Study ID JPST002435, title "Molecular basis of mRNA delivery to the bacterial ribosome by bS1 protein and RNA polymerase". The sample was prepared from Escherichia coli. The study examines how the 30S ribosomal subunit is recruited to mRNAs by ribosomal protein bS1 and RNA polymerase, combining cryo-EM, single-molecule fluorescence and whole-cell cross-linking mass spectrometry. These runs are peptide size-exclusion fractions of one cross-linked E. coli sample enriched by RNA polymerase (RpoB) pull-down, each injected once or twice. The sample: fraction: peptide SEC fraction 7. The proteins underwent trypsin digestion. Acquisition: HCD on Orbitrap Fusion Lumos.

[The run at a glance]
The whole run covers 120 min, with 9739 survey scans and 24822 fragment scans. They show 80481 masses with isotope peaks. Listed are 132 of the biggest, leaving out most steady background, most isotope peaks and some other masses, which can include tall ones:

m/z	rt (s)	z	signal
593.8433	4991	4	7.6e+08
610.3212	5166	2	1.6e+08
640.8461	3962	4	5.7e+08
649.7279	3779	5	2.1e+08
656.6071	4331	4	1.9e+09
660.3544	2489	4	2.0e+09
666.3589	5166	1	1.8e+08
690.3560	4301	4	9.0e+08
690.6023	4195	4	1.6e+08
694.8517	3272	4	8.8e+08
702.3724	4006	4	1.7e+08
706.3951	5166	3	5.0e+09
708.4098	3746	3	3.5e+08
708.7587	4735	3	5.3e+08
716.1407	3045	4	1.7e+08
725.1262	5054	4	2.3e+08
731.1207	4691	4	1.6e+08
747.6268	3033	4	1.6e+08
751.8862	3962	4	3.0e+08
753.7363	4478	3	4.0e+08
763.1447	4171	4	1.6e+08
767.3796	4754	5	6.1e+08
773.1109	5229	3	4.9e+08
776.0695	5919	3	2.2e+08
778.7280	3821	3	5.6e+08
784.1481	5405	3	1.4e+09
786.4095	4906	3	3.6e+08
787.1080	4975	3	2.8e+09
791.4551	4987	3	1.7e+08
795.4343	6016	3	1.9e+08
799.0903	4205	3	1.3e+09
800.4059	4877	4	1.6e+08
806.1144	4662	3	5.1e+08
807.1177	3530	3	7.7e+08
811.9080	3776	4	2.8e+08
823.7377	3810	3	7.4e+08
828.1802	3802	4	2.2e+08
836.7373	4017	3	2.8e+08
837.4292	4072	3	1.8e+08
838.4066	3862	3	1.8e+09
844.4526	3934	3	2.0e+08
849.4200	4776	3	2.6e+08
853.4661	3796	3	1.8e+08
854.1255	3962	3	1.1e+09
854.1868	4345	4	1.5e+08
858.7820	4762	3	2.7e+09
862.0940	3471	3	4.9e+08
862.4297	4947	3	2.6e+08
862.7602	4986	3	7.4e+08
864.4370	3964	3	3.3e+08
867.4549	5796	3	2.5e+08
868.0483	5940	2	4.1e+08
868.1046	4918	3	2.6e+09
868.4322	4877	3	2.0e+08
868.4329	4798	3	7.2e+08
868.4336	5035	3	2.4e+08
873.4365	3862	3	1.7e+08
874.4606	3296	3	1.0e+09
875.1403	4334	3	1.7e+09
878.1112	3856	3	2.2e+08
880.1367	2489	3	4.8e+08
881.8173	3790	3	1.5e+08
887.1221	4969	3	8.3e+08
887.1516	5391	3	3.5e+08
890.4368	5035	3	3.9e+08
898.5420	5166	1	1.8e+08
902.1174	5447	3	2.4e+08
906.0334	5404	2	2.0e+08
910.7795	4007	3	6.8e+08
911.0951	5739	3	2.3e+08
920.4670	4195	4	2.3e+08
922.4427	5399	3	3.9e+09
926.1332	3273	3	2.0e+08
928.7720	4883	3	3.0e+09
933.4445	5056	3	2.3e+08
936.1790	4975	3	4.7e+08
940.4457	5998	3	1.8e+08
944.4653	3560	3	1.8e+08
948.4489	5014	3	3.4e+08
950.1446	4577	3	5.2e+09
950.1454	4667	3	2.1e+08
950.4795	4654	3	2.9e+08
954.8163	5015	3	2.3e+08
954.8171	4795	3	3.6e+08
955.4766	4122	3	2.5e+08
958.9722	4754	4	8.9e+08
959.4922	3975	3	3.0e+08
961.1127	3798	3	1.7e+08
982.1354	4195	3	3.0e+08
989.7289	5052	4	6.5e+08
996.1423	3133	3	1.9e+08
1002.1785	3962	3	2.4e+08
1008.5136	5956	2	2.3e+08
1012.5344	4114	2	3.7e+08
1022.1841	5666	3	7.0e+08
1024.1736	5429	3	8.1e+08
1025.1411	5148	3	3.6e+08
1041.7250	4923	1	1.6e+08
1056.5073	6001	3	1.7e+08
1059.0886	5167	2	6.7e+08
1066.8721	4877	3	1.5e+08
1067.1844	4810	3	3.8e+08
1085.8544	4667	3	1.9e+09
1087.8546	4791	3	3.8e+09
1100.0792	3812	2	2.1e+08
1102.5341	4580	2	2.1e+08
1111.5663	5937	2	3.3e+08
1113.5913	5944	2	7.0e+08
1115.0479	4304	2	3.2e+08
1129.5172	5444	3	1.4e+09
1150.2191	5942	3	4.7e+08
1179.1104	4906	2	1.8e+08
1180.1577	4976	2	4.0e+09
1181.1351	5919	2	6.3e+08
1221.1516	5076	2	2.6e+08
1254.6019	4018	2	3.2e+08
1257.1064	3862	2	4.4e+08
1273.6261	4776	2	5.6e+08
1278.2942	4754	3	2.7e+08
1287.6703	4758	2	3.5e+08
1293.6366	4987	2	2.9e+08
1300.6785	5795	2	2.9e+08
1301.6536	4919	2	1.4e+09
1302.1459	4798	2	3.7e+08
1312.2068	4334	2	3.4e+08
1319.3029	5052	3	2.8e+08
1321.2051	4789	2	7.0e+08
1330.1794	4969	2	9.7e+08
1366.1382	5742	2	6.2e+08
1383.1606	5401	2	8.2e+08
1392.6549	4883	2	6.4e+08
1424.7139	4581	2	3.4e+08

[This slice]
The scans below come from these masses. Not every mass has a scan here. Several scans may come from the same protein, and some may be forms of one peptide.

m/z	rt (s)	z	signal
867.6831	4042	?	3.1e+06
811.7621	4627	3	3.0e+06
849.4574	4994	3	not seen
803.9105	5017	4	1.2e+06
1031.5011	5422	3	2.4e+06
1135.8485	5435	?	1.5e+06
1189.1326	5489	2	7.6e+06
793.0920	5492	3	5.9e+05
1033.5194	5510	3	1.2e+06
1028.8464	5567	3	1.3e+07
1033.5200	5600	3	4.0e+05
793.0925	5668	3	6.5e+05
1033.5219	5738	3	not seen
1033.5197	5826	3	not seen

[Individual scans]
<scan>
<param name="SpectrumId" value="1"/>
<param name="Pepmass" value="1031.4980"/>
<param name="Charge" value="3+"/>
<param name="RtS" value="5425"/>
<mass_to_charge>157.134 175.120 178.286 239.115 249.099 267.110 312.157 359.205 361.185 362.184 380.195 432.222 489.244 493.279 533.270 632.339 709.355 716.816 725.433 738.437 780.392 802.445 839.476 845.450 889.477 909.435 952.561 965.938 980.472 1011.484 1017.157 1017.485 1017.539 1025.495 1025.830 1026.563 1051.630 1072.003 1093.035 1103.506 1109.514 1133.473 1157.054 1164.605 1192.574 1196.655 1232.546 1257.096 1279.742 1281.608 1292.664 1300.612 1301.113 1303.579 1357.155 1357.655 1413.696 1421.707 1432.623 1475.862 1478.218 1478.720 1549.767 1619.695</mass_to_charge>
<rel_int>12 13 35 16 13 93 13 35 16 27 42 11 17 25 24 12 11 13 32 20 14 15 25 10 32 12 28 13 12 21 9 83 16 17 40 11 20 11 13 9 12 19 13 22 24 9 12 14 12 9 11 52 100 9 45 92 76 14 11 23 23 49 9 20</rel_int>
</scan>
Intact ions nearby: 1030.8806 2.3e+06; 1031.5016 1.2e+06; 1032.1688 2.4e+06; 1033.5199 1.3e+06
Top hit: HEIISEAEAEVAEIQEQFQSGLVTAGER and a sodium ion in place of a proton (+21.982 Da), position not fixed by the fragments
Reliability: probable
From: DNA-directed RNA polymerase subunit beta' (rpoC, P0A8T8)
Fragment matches: 1301.113 (y24++ isotope) | 267.110 (b2) | 1357.655 (b25-H2O++) | 1413.696 (y26++) | 1300.612 (y24++) | 1478.720 (y27++ isotope) | 1357.155 (y25++) | 380.195 (b3) | 1025.830 (p-NH3+++) | 889.477 (y9) | 362.184 (b3-H2O) | 493.279 (b4) | 533.270 (y5) | 1192.574 (y22++) | 1478.218 (y27++) | 1164.605 (y11) | 1025.495 (p-H2O+++) | 361.185 (y3) | 1017.539 (y10) | 239.115 (a2) | 802.445 (y8) | 780.392 (b7) | 1257.096 (y23++) | 1421.707 (y13) | 1157.054 (y21++) | 175.120 (y1) | 249.099 (b2-H2O) | 909.435 (b8) | 632.339 (y6) | 980.472 (b9) | 1109.514 (b10) | 1292.664 (y12) | 432.222 (y4) | 709.355 (b6) | 1549.767 (y14)

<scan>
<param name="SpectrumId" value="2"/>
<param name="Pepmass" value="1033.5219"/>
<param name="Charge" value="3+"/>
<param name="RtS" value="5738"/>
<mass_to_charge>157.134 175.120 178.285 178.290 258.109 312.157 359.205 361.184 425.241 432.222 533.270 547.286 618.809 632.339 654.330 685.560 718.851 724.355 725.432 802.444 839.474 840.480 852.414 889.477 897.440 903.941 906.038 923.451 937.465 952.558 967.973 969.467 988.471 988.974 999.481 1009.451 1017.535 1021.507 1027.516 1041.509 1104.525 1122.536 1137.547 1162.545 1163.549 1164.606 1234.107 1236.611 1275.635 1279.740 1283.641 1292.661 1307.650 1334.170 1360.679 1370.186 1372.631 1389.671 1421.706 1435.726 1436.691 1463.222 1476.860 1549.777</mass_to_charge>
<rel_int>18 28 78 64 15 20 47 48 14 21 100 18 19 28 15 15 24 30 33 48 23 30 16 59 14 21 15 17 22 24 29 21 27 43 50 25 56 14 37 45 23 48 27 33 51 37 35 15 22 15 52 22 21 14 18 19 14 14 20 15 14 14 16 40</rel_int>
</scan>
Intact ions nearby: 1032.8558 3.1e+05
Top hit: HE[+14.0157]IISE[+14.0157]AEAEVAEIQEQFQSGLVTAGER
Reliability: unlikely
Also possible: HE[+14.0157]IISEAE[+14.0157]AEVAEIQEQFQSGLVTAGER [unlikely]; HEIISE[+14.0157]AE[+14.0157]AEVAEIQEQFQSGLVTAGER [unlikely]; HE[+14.0157]IISEAEAE[+14.0157]VAEIQEQFQSGLVTAGER [unlikely]
The fragments leave the site open.
From: DNA-directed RNA polymerase subunit beta' (rpoC, P0A8T8), if the peptide is right
Fragment matches (best match): 533.270 (y5) | 889.477 (y9) | 1017.535 (y10) | 1283.641 (b23++) | 361.184 (y3) | 802.444 (y8) | 1041.509 (b18++) | 1549.777 (b14) | 1164.606 (y11) | 1027.516 (p-H2O+++) | 1234.107 (b22++) | 967.973 (b17++) | 632.339 (y6) | 175.120 (y1) | 1137.547 (b10) | 718.851 (b13++) | 1275.635 (y12-NH3) | 1292.661 (y12) | 937.465 (b8) | 903.941 (b16++) | 1307.650 (b12) | 432.222 (y4) | 1421.706 (y13) | 618.809 (b11++) | 1360.679 (b25-H2O++) | 923.451 (y17-NH3++) | 1236.611 (b11) | 654.330 (b12++) | 258.109 (int QE) | 1389.671 (b26-NH3++) | 1436.691 (b13) | 1334.170 (b24++)

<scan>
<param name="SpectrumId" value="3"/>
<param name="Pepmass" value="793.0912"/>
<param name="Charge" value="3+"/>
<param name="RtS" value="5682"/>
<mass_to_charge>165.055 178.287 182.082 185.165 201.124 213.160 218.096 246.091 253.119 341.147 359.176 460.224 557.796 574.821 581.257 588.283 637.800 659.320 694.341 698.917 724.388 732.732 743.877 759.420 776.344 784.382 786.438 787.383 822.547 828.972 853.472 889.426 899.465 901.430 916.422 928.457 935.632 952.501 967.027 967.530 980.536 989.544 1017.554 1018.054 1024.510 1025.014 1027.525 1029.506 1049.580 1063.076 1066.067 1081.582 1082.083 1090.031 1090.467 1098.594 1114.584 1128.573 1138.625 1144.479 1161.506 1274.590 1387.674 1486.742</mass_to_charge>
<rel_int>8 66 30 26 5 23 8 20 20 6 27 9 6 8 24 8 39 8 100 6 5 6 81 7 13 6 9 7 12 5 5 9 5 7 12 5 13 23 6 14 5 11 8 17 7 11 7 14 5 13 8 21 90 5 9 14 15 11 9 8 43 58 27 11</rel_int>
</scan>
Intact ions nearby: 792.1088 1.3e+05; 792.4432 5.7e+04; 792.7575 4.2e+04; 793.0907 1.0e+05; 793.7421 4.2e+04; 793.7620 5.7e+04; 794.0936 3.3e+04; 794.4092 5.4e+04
Top hit: ILGLKPTVIFADQIM[+15.9949]YTGFAY
Reliability: probable
From: DNA-directed RNA polymerase subunit beta' (rpoC, P0A8T8)
Fragment matches: 182.082 (y1) | 253.119 (y2) | 1098.594 (b20++) | 935.632 (b9) | 1063.076 (b19++) | 822.547 (b8) | 989.544 (b18++) | 698.917 (b13++) | 828.972 (b15++) | 980.536 (b18-H2O++)

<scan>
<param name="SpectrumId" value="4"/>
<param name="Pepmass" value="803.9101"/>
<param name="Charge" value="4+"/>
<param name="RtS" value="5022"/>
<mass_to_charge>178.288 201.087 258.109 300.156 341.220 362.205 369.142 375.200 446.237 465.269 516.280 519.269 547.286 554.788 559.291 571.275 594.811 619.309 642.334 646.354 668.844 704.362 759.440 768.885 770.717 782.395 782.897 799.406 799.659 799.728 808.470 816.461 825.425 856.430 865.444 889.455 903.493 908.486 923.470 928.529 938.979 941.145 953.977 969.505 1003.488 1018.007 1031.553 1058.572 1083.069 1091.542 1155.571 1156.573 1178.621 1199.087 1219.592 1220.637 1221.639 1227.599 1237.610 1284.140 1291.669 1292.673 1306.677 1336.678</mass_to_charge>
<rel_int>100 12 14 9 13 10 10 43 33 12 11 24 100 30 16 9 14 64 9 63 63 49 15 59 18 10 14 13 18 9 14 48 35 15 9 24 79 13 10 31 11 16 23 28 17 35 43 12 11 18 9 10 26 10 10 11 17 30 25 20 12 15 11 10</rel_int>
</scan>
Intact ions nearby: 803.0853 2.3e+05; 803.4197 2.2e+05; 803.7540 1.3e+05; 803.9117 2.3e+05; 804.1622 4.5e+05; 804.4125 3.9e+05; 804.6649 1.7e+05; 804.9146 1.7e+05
Top hit: KHEIISEAEAEVAEIQEQFQSGLVTAGE[+14.0157]R
Reliability: probable
From: DNA-directed RNA polymerase subunit beta' (rpoC, P0A8T8)
Fragment matches: 547.286 (y5) | 903.493 (y9) | 619.309 (b11++) | 646.354 (y6) | 668.844 (b12++) | 768.885 (b14++) | 704.362 (b13++) | 816.461 (y8) | 375.200 (y3) | 1031.553 (y10) | 825.425 (b15++) | 1018.007 (b18++) | 446.237 (y4) | 554.788 (b10++) | 1227.599 (b22++) | 1178.621 (y11) | 1237.610 (b11) | 889.455 (b16++) | 519.269 (b9++) | 953.977 (b17++) | 1284.140 (b23++) | 770.717 (b20+++) | 799.659 (p-NH3++++) | 1091.542 (b19++) | 856.430 (b23+++) | 759.440 (y7) | 782.897 (y14++ isotope) | 258.109 (int QE) | 799.406 (p-H2O++++) | 908.486 (b8) | 201.087 (int EA) | 938.979 (y17++) | 1306.677 (y12) | 516.280 (y10++) | 1199.087 (b21++) | 1336.678 (b12) | 1219.592 (b11-H2O) | 782.395 (y14++) | 1155.571 (b20++) | 799.728 (b21+++) | 300.156 (int AEV)

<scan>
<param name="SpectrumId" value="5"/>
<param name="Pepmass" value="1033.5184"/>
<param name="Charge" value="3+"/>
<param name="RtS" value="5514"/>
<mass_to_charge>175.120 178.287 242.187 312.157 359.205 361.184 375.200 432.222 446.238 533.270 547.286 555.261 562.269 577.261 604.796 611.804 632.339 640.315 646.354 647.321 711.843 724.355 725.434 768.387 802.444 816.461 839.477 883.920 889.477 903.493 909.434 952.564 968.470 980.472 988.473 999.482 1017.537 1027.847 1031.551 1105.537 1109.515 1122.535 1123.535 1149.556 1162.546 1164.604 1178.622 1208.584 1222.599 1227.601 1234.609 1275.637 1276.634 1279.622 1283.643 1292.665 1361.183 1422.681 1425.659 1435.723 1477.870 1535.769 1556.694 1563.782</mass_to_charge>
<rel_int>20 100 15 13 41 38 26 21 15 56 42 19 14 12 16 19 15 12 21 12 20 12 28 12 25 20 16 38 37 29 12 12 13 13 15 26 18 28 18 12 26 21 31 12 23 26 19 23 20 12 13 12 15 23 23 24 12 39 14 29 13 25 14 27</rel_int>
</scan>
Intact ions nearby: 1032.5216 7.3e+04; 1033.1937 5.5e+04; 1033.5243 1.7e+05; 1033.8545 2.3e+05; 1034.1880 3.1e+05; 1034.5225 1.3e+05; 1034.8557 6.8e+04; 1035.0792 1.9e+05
Against scan 1, the neutral mass is about 6.06 Da heavier. Recurring here: that scan's y4, y5, y6, y8, y9, y10, y11 and y12.
Top hit: HEIISEAEAEVAE[+14.0157]IQE[+14.0157]QFQSGLVTAGER
Reliability: probable
From: DNA-directed RNA polymerase subunit beta' (rpoC, P0A8T8)
Fragment matches: 533.270 (y5) | 1422.681 (b13) | 361.184 (y3) | 889.477 (y9) | 1435.723 (y13) | 1027.847 (p-NH3+++) | 1563.782 (y14) | 1164.604 (y11) | 1109.515 (b10) | 802.444 (y8) | 1535.769 (b14) | 1292.665 (y12) | 1283.643 (b23++) | 1208.584 (b11) | 1279.622 (b12) | 432.222 (y4) | 711.843 (b13++) | 175.120 (y1) | 555.261 (b10++) | 1017.537 (y10) | 604.796 (b11++) | 632.339 (y6) | 1276.634 (y12-NH3 isotope) | 980.472 (b9) | 909.434 (b8) | 1361.183 (b25-NH3++) | 1105.537 (b19++) | 768.387 (b14++) | 640.315 (b12++) | 1275.637 (y12-NH3)

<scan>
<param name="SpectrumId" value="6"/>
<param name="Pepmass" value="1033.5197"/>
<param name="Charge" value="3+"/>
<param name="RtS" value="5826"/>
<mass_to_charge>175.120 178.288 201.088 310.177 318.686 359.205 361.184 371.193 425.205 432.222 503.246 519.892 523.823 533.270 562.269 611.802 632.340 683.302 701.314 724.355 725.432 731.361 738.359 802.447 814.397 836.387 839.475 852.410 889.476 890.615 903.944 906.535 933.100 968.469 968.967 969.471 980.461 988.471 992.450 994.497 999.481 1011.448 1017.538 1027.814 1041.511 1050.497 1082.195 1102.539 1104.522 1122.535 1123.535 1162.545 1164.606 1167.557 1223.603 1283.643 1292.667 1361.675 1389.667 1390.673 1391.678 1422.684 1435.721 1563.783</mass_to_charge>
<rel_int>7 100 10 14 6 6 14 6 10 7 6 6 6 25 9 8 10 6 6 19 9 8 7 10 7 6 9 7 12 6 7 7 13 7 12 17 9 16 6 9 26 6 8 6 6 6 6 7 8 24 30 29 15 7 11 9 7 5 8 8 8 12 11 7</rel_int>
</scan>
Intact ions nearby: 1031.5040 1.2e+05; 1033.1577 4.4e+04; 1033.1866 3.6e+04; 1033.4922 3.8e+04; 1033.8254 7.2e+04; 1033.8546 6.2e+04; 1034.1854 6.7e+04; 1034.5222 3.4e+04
Top hit: HE[+14.0157]IISEAEAEVAEIQE[+14.0157]QFQSGLVTAGER
Reliability: unlikely
Also possible: HEIISE[+14.0157]AEAEVAEIQE[+14.0157]QFQSGLVTAGER [unlikely]; HEIISEAE[+14.0157]AEVAEIQE[+14.0157]QFQSGLVTAGER [unlikely]; HEIISEAEAE[+14.0157]VAEIQE[+14.0157]QFQSGLVTAGER [unlikely]
The fragments leave the site open.
From: DNA-directed RNA polymerase subunit beta' (rpoC, P0A8T8)
Fragment matches (best match): 1123.535 (b10) | 533.270 (y5) | 1164.606 (y11) | 361.184 (y3) | 1422.684 (b13) | 889.476 (y9) | 1435.721 (y13) | 802.447 (y8) | 632.340 (y6) | 1283.643 (b23++) | 994.497 (b9) | 562.269 (b10++) | 1017.538 (y10) | 611.802 (b11++) | 1292.667 (y12) | 175.120 (y1) | 432.222 (y4) | 1563.783 (y14) | 903.944 (b16++) | 1041.511 (b18++) | 371.193 (int EIQ)

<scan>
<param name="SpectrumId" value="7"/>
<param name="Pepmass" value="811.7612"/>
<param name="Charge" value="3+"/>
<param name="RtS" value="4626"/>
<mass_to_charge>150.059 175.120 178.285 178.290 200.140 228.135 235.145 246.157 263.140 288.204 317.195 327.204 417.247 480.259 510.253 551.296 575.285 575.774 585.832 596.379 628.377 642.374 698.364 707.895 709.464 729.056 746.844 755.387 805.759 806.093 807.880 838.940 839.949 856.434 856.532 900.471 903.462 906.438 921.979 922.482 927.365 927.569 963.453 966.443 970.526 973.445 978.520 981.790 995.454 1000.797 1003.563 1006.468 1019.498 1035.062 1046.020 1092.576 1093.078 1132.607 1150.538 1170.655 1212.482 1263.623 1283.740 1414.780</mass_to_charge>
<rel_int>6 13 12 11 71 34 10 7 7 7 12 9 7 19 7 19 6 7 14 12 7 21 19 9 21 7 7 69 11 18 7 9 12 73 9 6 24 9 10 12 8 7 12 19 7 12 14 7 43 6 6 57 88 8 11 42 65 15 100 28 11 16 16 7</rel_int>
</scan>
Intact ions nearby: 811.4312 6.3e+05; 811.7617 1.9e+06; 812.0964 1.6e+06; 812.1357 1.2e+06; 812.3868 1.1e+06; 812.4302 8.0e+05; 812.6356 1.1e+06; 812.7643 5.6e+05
Top hit: GLKPTVIFADQIMYTGFAYAAR
Reliability: confident
From: DNA-directed RNA polymerase subunit beta' (rpoC, P0A8T8)
Fragment matches: 1150.538 (y10) | 1019.498 (y9) | 856.434 (y8) | 755.387 (y7) | 1170.655 (b11) | 642.374 (b12++) | 709.464 (b7) | 698.364 (y6) | 480.259 (y4) | 551.296 (y5) | 806.093 (p-NH3+++) | 1263.623 (y11) | 1283.740 (b12) | 585.832 (b11++) | 175.120 (y1) | 596.379 (b6) | 839.949 (b15++) | 317.195 (y3) | 805.759 (p-H2O+++) | 327.204 (int KPT) | 856.532 (b8) | 707.895 (b13++) | 1414.780 (b13) | 927.569 (b9) | 510.253 (y9++) | 575.774 (y10++) | 246.157 (y2)

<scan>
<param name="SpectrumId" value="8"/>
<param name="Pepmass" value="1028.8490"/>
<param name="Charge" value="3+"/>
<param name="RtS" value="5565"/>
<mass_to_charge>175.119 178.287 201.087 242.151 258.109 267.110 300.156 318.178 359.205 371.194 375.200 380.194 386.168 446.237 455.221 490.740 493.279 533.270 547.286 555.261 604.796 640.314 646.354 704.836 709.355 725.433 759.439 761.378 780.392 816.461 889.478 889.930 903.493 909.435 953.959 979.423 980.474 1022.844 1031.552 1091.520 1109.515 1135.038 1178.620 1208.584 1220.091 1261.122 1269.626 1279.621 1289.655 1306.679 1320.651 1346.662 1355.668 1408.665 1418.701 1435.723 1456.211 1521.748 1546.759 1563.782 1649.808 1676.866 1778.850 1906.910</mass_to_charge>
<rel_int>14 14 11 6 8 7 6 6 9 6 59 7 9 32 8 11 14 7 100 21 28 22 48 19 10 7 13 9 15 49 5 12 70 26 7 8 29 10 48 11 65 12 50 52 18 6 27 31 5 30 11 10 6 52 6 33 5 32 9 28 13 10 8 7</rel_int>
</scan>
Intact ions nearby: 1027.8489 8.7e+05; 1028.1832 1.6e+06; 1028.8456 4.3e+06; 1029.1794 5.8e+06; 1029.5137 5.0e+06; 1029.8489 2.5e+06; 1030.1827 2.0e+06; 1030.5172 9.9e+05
Against scan 5, the neutral mass is about 14.01 Da lighter. Recurring here: scan 5's b10++, b11, b11++, b12, b12++, y1, y13 and y14. Moved by the same mass, divided by the ion's charge: that scan's b13 to 1408.665, b13++ to 704.836, b14 to 1521.748, b14++ to 761.378.
Top hit: HEIISEAEAEVAEIQEQFQSGLVTAGE[+14.0157]R
Reliability: probable
From: DNA-directed RNA polymerase subunit beta' (rpoC, P0A8T8)
Fragment matches: 547.286 (y5) | 903.493 (y9) | 1109.515 (b10) | 375.200 (y3) | 1208.584 (b11) | 1408.665 (b13) | 1178.620 (y11) | 816.461 (y8) | 1031.552 (y10) | 646.354 (y6) | 1435.723 (y13) | 1521.748 (b14) | 446.237 (y4) | 1279.621 (b12) | 1306.679 (y12) | 980.474 (b9) | 1563.782 (y14) | 604.796 (b11++) | 1269.626 (b23++) | 909.435 (b8) | 640.314 (b12++) | 555.261 (b10++) | 704.836 (b13++) | 1220.091 (b22++) | 780.392 (b7) | 175.119 (y1) | 493.279 (b4) | 759.439 (y7) | 1649.808 (b15) | 889.930 (b16++) | 1135.038 (b20++) | 201.087 (int EA) | 1091.520 (b19++) | 490.740 (b9++) | 1022.844 (p-H2O+++) | 709.355 (b6) | 1346.662 (b25-H2O++) | 1676.866 (y15) | 1546.759 (y14-NH3) | 761.378 (b14++) | 386.168 (int QEQ) | 1778.850 (b16) | 258.109 (int QE) | 455.221 (b8++) | 953.959 (b17++) | 1906.910 (b17) | 380.194 (b3) | 267.110 (b2) | 300.156 (int AEV) | 371.194 (int EIQ) | 318.178 (y2) | 1355.668 (b25++) | 1418.701 (y13-NH3) | 242.151 (int IQ) | 1261.122 (b23-NH3++) | 1289.655 (y12-NH3)

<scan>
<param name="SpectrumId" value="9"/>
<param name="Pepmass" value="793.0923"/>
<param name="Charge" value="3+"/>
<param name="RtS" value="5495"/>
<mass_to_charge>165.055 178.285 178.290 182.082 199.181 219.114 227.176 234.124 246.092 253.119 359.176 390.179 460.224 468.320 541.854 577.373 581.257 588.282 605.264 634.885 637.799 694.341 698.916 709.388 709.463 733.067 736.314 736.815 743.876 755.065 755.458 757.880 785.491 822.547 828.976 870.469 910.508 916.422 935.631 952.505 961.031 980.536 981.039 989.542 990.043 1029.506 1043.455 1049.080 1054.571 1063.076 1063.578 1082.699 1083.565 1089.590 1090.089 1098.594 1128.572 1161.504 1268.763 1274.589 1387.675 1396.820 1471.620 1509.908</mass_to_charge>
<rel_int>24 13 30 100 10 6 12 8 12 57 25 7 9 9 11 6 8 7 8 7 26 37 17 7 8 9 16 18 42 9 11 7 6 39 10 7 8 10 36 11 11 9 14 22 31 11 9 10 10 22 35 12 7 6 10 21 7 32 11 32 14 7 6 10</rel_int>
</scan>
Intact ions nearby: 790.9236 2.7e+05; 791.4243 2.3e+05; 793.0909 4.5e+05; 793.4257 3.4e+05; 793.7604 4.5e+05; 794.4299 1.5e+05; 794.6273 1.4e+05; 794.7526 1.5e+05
The same precursor as scan 3, but 3 min earlier. The peaks in common include scan 3's b9, b13++, b15++, b18++, b19++, b20++, y1 and y2.
Top hit: ILGLKPTVIFADQIM[+15.9949]YTGFAY
Reliability: confident
From: DNA-directed RNA polymerase subunit beta' (rpoC, P0A8T8)
Fragment matches: 182.082 (y1) | 253.119 (y2) | 822.547 (b8) | 935.631 (b9) | 1063.578 (b19++ isotope) | 990.043 (b18++ isotope) | 989.542 (b18++) | 1063.076 (b19++) | 1098.594 (b20++) | 698.916 (b13++) | 981.039 (b18-H2O++ isotope) | 227.176 (b2) | 1082.699 (b10) | 541.854 (b10++) | 755.458 (b14++) | 961.031 (b17++) | 1268.763 (b12) | 199.181 (a2) | 1090.089 (b20-NH3++) | 1509.908 (b14) | 828.976 (b15++) | 1054.571 (b19-NH3++) | 468.320 (b9++) | 980.536 (b18-H2O++) | 910.508 (b16++) | 634.885 (b12++) | 1396.820 (b13) | 577.373 (b11++) | 1089.590 (b20-H2O++) | 219.114 (int FA)

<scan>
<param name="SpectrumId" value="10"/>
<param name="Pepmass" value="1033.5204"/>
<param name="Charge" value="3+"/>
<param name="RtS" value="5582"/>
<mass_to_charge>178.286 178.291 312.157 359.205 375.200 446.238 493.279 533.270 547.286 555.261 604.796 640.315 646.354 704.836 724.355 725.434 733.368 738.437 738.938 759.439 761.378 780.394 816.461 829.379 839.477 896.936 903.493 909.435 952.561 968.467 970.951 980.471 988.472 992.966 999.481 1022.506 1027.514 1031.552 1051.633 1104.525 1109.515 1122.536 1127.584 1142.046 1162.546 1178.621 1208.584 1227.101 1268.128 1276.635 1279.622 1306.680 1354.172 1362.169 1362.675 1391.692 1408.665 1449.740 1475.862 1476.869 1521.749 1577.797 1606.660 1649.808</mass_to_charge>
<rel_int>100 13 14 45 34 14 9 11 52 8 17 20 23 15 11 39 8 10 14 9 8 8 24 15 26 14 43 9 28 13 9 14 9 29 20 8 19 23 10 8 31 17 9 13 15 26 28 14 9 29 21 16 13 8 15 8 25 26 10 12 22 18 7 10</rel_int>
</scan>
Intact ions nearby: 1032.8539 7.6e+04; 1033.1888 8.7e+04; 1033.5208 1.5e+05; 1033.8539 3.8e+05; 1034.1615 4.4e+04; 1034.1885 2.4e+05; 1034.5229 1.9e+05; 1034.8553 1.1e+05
Same precursor as scan 5. A modification may sit on another residue here, which would move the fragments between the two sites. Shared peaks include that scan's b8, b9, b10, b10++, b11, b11++, b12 and b12++.
Top hit: HEIISEAEAEVAEIQE[+14.0157]QFQSGLVTAGE[+14.0157]R
Reliability: probable
From: DNA-directed RNA polymerase subunit beta' (rpoC, P0A8T8)
Fragment matches: 547.286 (y5) | 903.493 (y9) | 375.200 (y3) | 1109.515 (b10) | 1276.635 (b23++) | 1208.584 (b11) | 1178.621 (y11) | 1449.740 (y13) | 1408.665 (b13) | 816.461 (y8) | 646.354 (y6) | 1031.552 (y10) | 1521.749 (b14) | 1279.622 (b12) | 640.315 (b12++) | 1027.514 (p-H2O+++) | 1577.797 (y14) | 604.796 (b11++) | 1306.680 (y12) | 1362.675 (b25++) | 704.836 (b13++) | 980.471 (b9) | 446.238 (y4) | 1227.101 (b22++) | 896.936 (b16++) | 1142.046 (b20++) | 1354.172 (b25-NH3++) | 1649.808 (b15) | 1268.128 (b23-NH3++) | 759.439 (y7) | 493.279 (b4) | 909.435 (b8) | 780.394 (b7) | 761.378 (b14++) | 555.261 (b10++)

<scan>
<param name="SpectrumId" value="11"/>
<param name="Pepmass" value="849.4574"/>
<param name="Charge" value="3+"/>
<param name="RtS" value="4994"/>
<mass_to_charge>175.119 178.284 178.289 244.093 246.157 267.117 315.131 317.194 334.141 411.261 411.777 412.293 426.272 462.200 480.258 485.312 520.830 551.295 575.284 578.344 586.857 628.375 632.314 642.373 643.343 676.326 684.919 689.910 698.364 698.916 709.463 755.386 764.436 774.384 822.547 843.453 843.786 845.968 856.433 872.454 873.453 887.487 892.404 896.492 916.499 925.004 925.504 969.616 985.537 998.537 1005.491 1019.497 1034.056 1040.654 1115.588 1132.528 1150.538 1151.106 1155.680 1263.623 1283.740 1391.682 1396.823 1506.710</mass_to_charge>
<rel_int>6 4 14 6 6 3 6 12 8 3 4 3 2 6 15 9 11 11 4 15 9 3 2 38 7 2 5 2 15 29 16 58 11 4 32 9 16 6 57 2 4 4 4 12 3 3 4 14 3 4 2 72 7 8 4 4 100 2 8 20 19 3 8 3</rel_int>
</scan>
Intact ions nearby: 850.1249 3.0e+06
Against scan 7, this peptide measures about 113.09 Da heavier. Shared peaks include that scan's y4, y5, y6, y7, y8, y9, y10 and y11. Shifted by that mass: that scan's b6 to 709.463 (b7 here), b7 to 822.547 (b8 here), b8 to 969.616 (b9 here), b9 to 1040.654 (b10 here), b11 to 1283.740 (b12 here).
Top hit: LGLKPTVIFADQIMYTGFAYAAR
Reliability: confident
From: DNA-directed RNA polymerase subunit beta' (rpoC, P0A8T8)
Fragment matches: 1150.538 (y10) | 1019.497 (y9) | 755.386 (y7) | 856.433 (y8) | 642.373 (b12++) | 822.547 (b8) | 698.916 (b13++) | 1263.623 (y11) | 1283.740 (b12) | 843.786 (p-NH3+++) | 709.463 (b7) | 698.364 (y6) | 578.344 (b11++) | 480.258 (y4) | 969.616 (b9) | 896.492 (b16++) | 317.194 (y3) | 764.436 (b14++) | 551.295 (y5) | 520.830 (b10++) | 843.453 (p-H2O+++) | 485.312 (b9++) | 1396.823 (b13) | 1155.680 (b11) | 1040.654 (b10) | 334.141 (int FAD) | 1034.056 (b19++) | 315.131 (int ADQ) | 845.968 (b15++) | 246.157 (y2) | 244.093 (int DQ) | 462.200 (int FADQ) | 175.119 (y1) | 1132.528 (y10-H2O) | 887.487 (b16-H2O++) | 925.504 (b17++ isotope) | 1115.588 (b20++) | 411.777 (b8++) | 998.537 (b18++) | 1391.682 (y12) | 1506.710 (y13) | 411.261 (int PTVI) | 412.293 (b4) | 925.004 (b17++) | 426.272 (int KPTV) | 689.910 (b13-H2O++) | 1151.106 (b21++) | 632.314 (y11++)

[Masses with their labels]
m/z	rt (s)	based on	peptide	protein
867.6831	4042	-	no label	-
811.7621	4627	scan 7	GLKPTVIFADQIMYTGFAYAAR	rpoC
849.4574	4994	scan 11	LGLKPTVIFADQIMYTGFAYAAR	rpoC
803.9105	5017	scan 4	KHEIISEAEAEVAEIQEQFQSGLVTAGE[+14.0157]R	rpoC
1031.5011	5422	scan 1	HEIISEAEAEVAEIQEQFQSGLVTAGER plus a sodium ion in place of a proton (+21.982 Da), site not determined	rpoC
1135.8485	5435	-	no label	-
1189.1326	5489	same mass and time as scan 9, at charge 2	ILGLKPTVIFADQIM[+15.9949]YTGFAY	rpoC
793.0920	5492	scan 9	ILGLKPTVIFADQIM[+15.9949]YTGFAY	rpoC
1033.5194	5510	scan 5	HEIISEAEAEVAE[+14.0157]IQE[+14.0157]QFQSGLVTAGER	rpoC
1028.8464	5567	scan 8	HEIISEAEAEVAEIQEQFQSGLVTAGE[+14.0157]R	rpoC
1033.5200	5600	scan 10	HEIISEAEAEVAEIQE[+14.0157]QFQSGLVTAGE[+14.0157]R	rpoC
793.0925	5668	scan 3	ILGLKPTVIFADQIM[+15.9949]YTGFAY	rpoC
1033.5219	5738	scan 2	HE[+14.0157]IISE[+14.0157]AEAEVAEIQEQFQSGLVTAGER (only a guess)	rpoC, if the peptide is right
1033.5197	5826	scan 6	HE[+14.0157]IISEAEAEVAEIQE[+14.0157]QFQSGLVTAGER (site uncertain)	rpoC

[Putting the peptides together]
- Scans 1, 3, 4, 5, 6, 7, 8, 9, 10 and 11: 5 peptides of DNA-directed RNA polymerase subunit beta' (rpoC, P0A8T8). These scans cover residues 611-634 and 650-678 of its 1407 residues. Scan 2 may belong here too.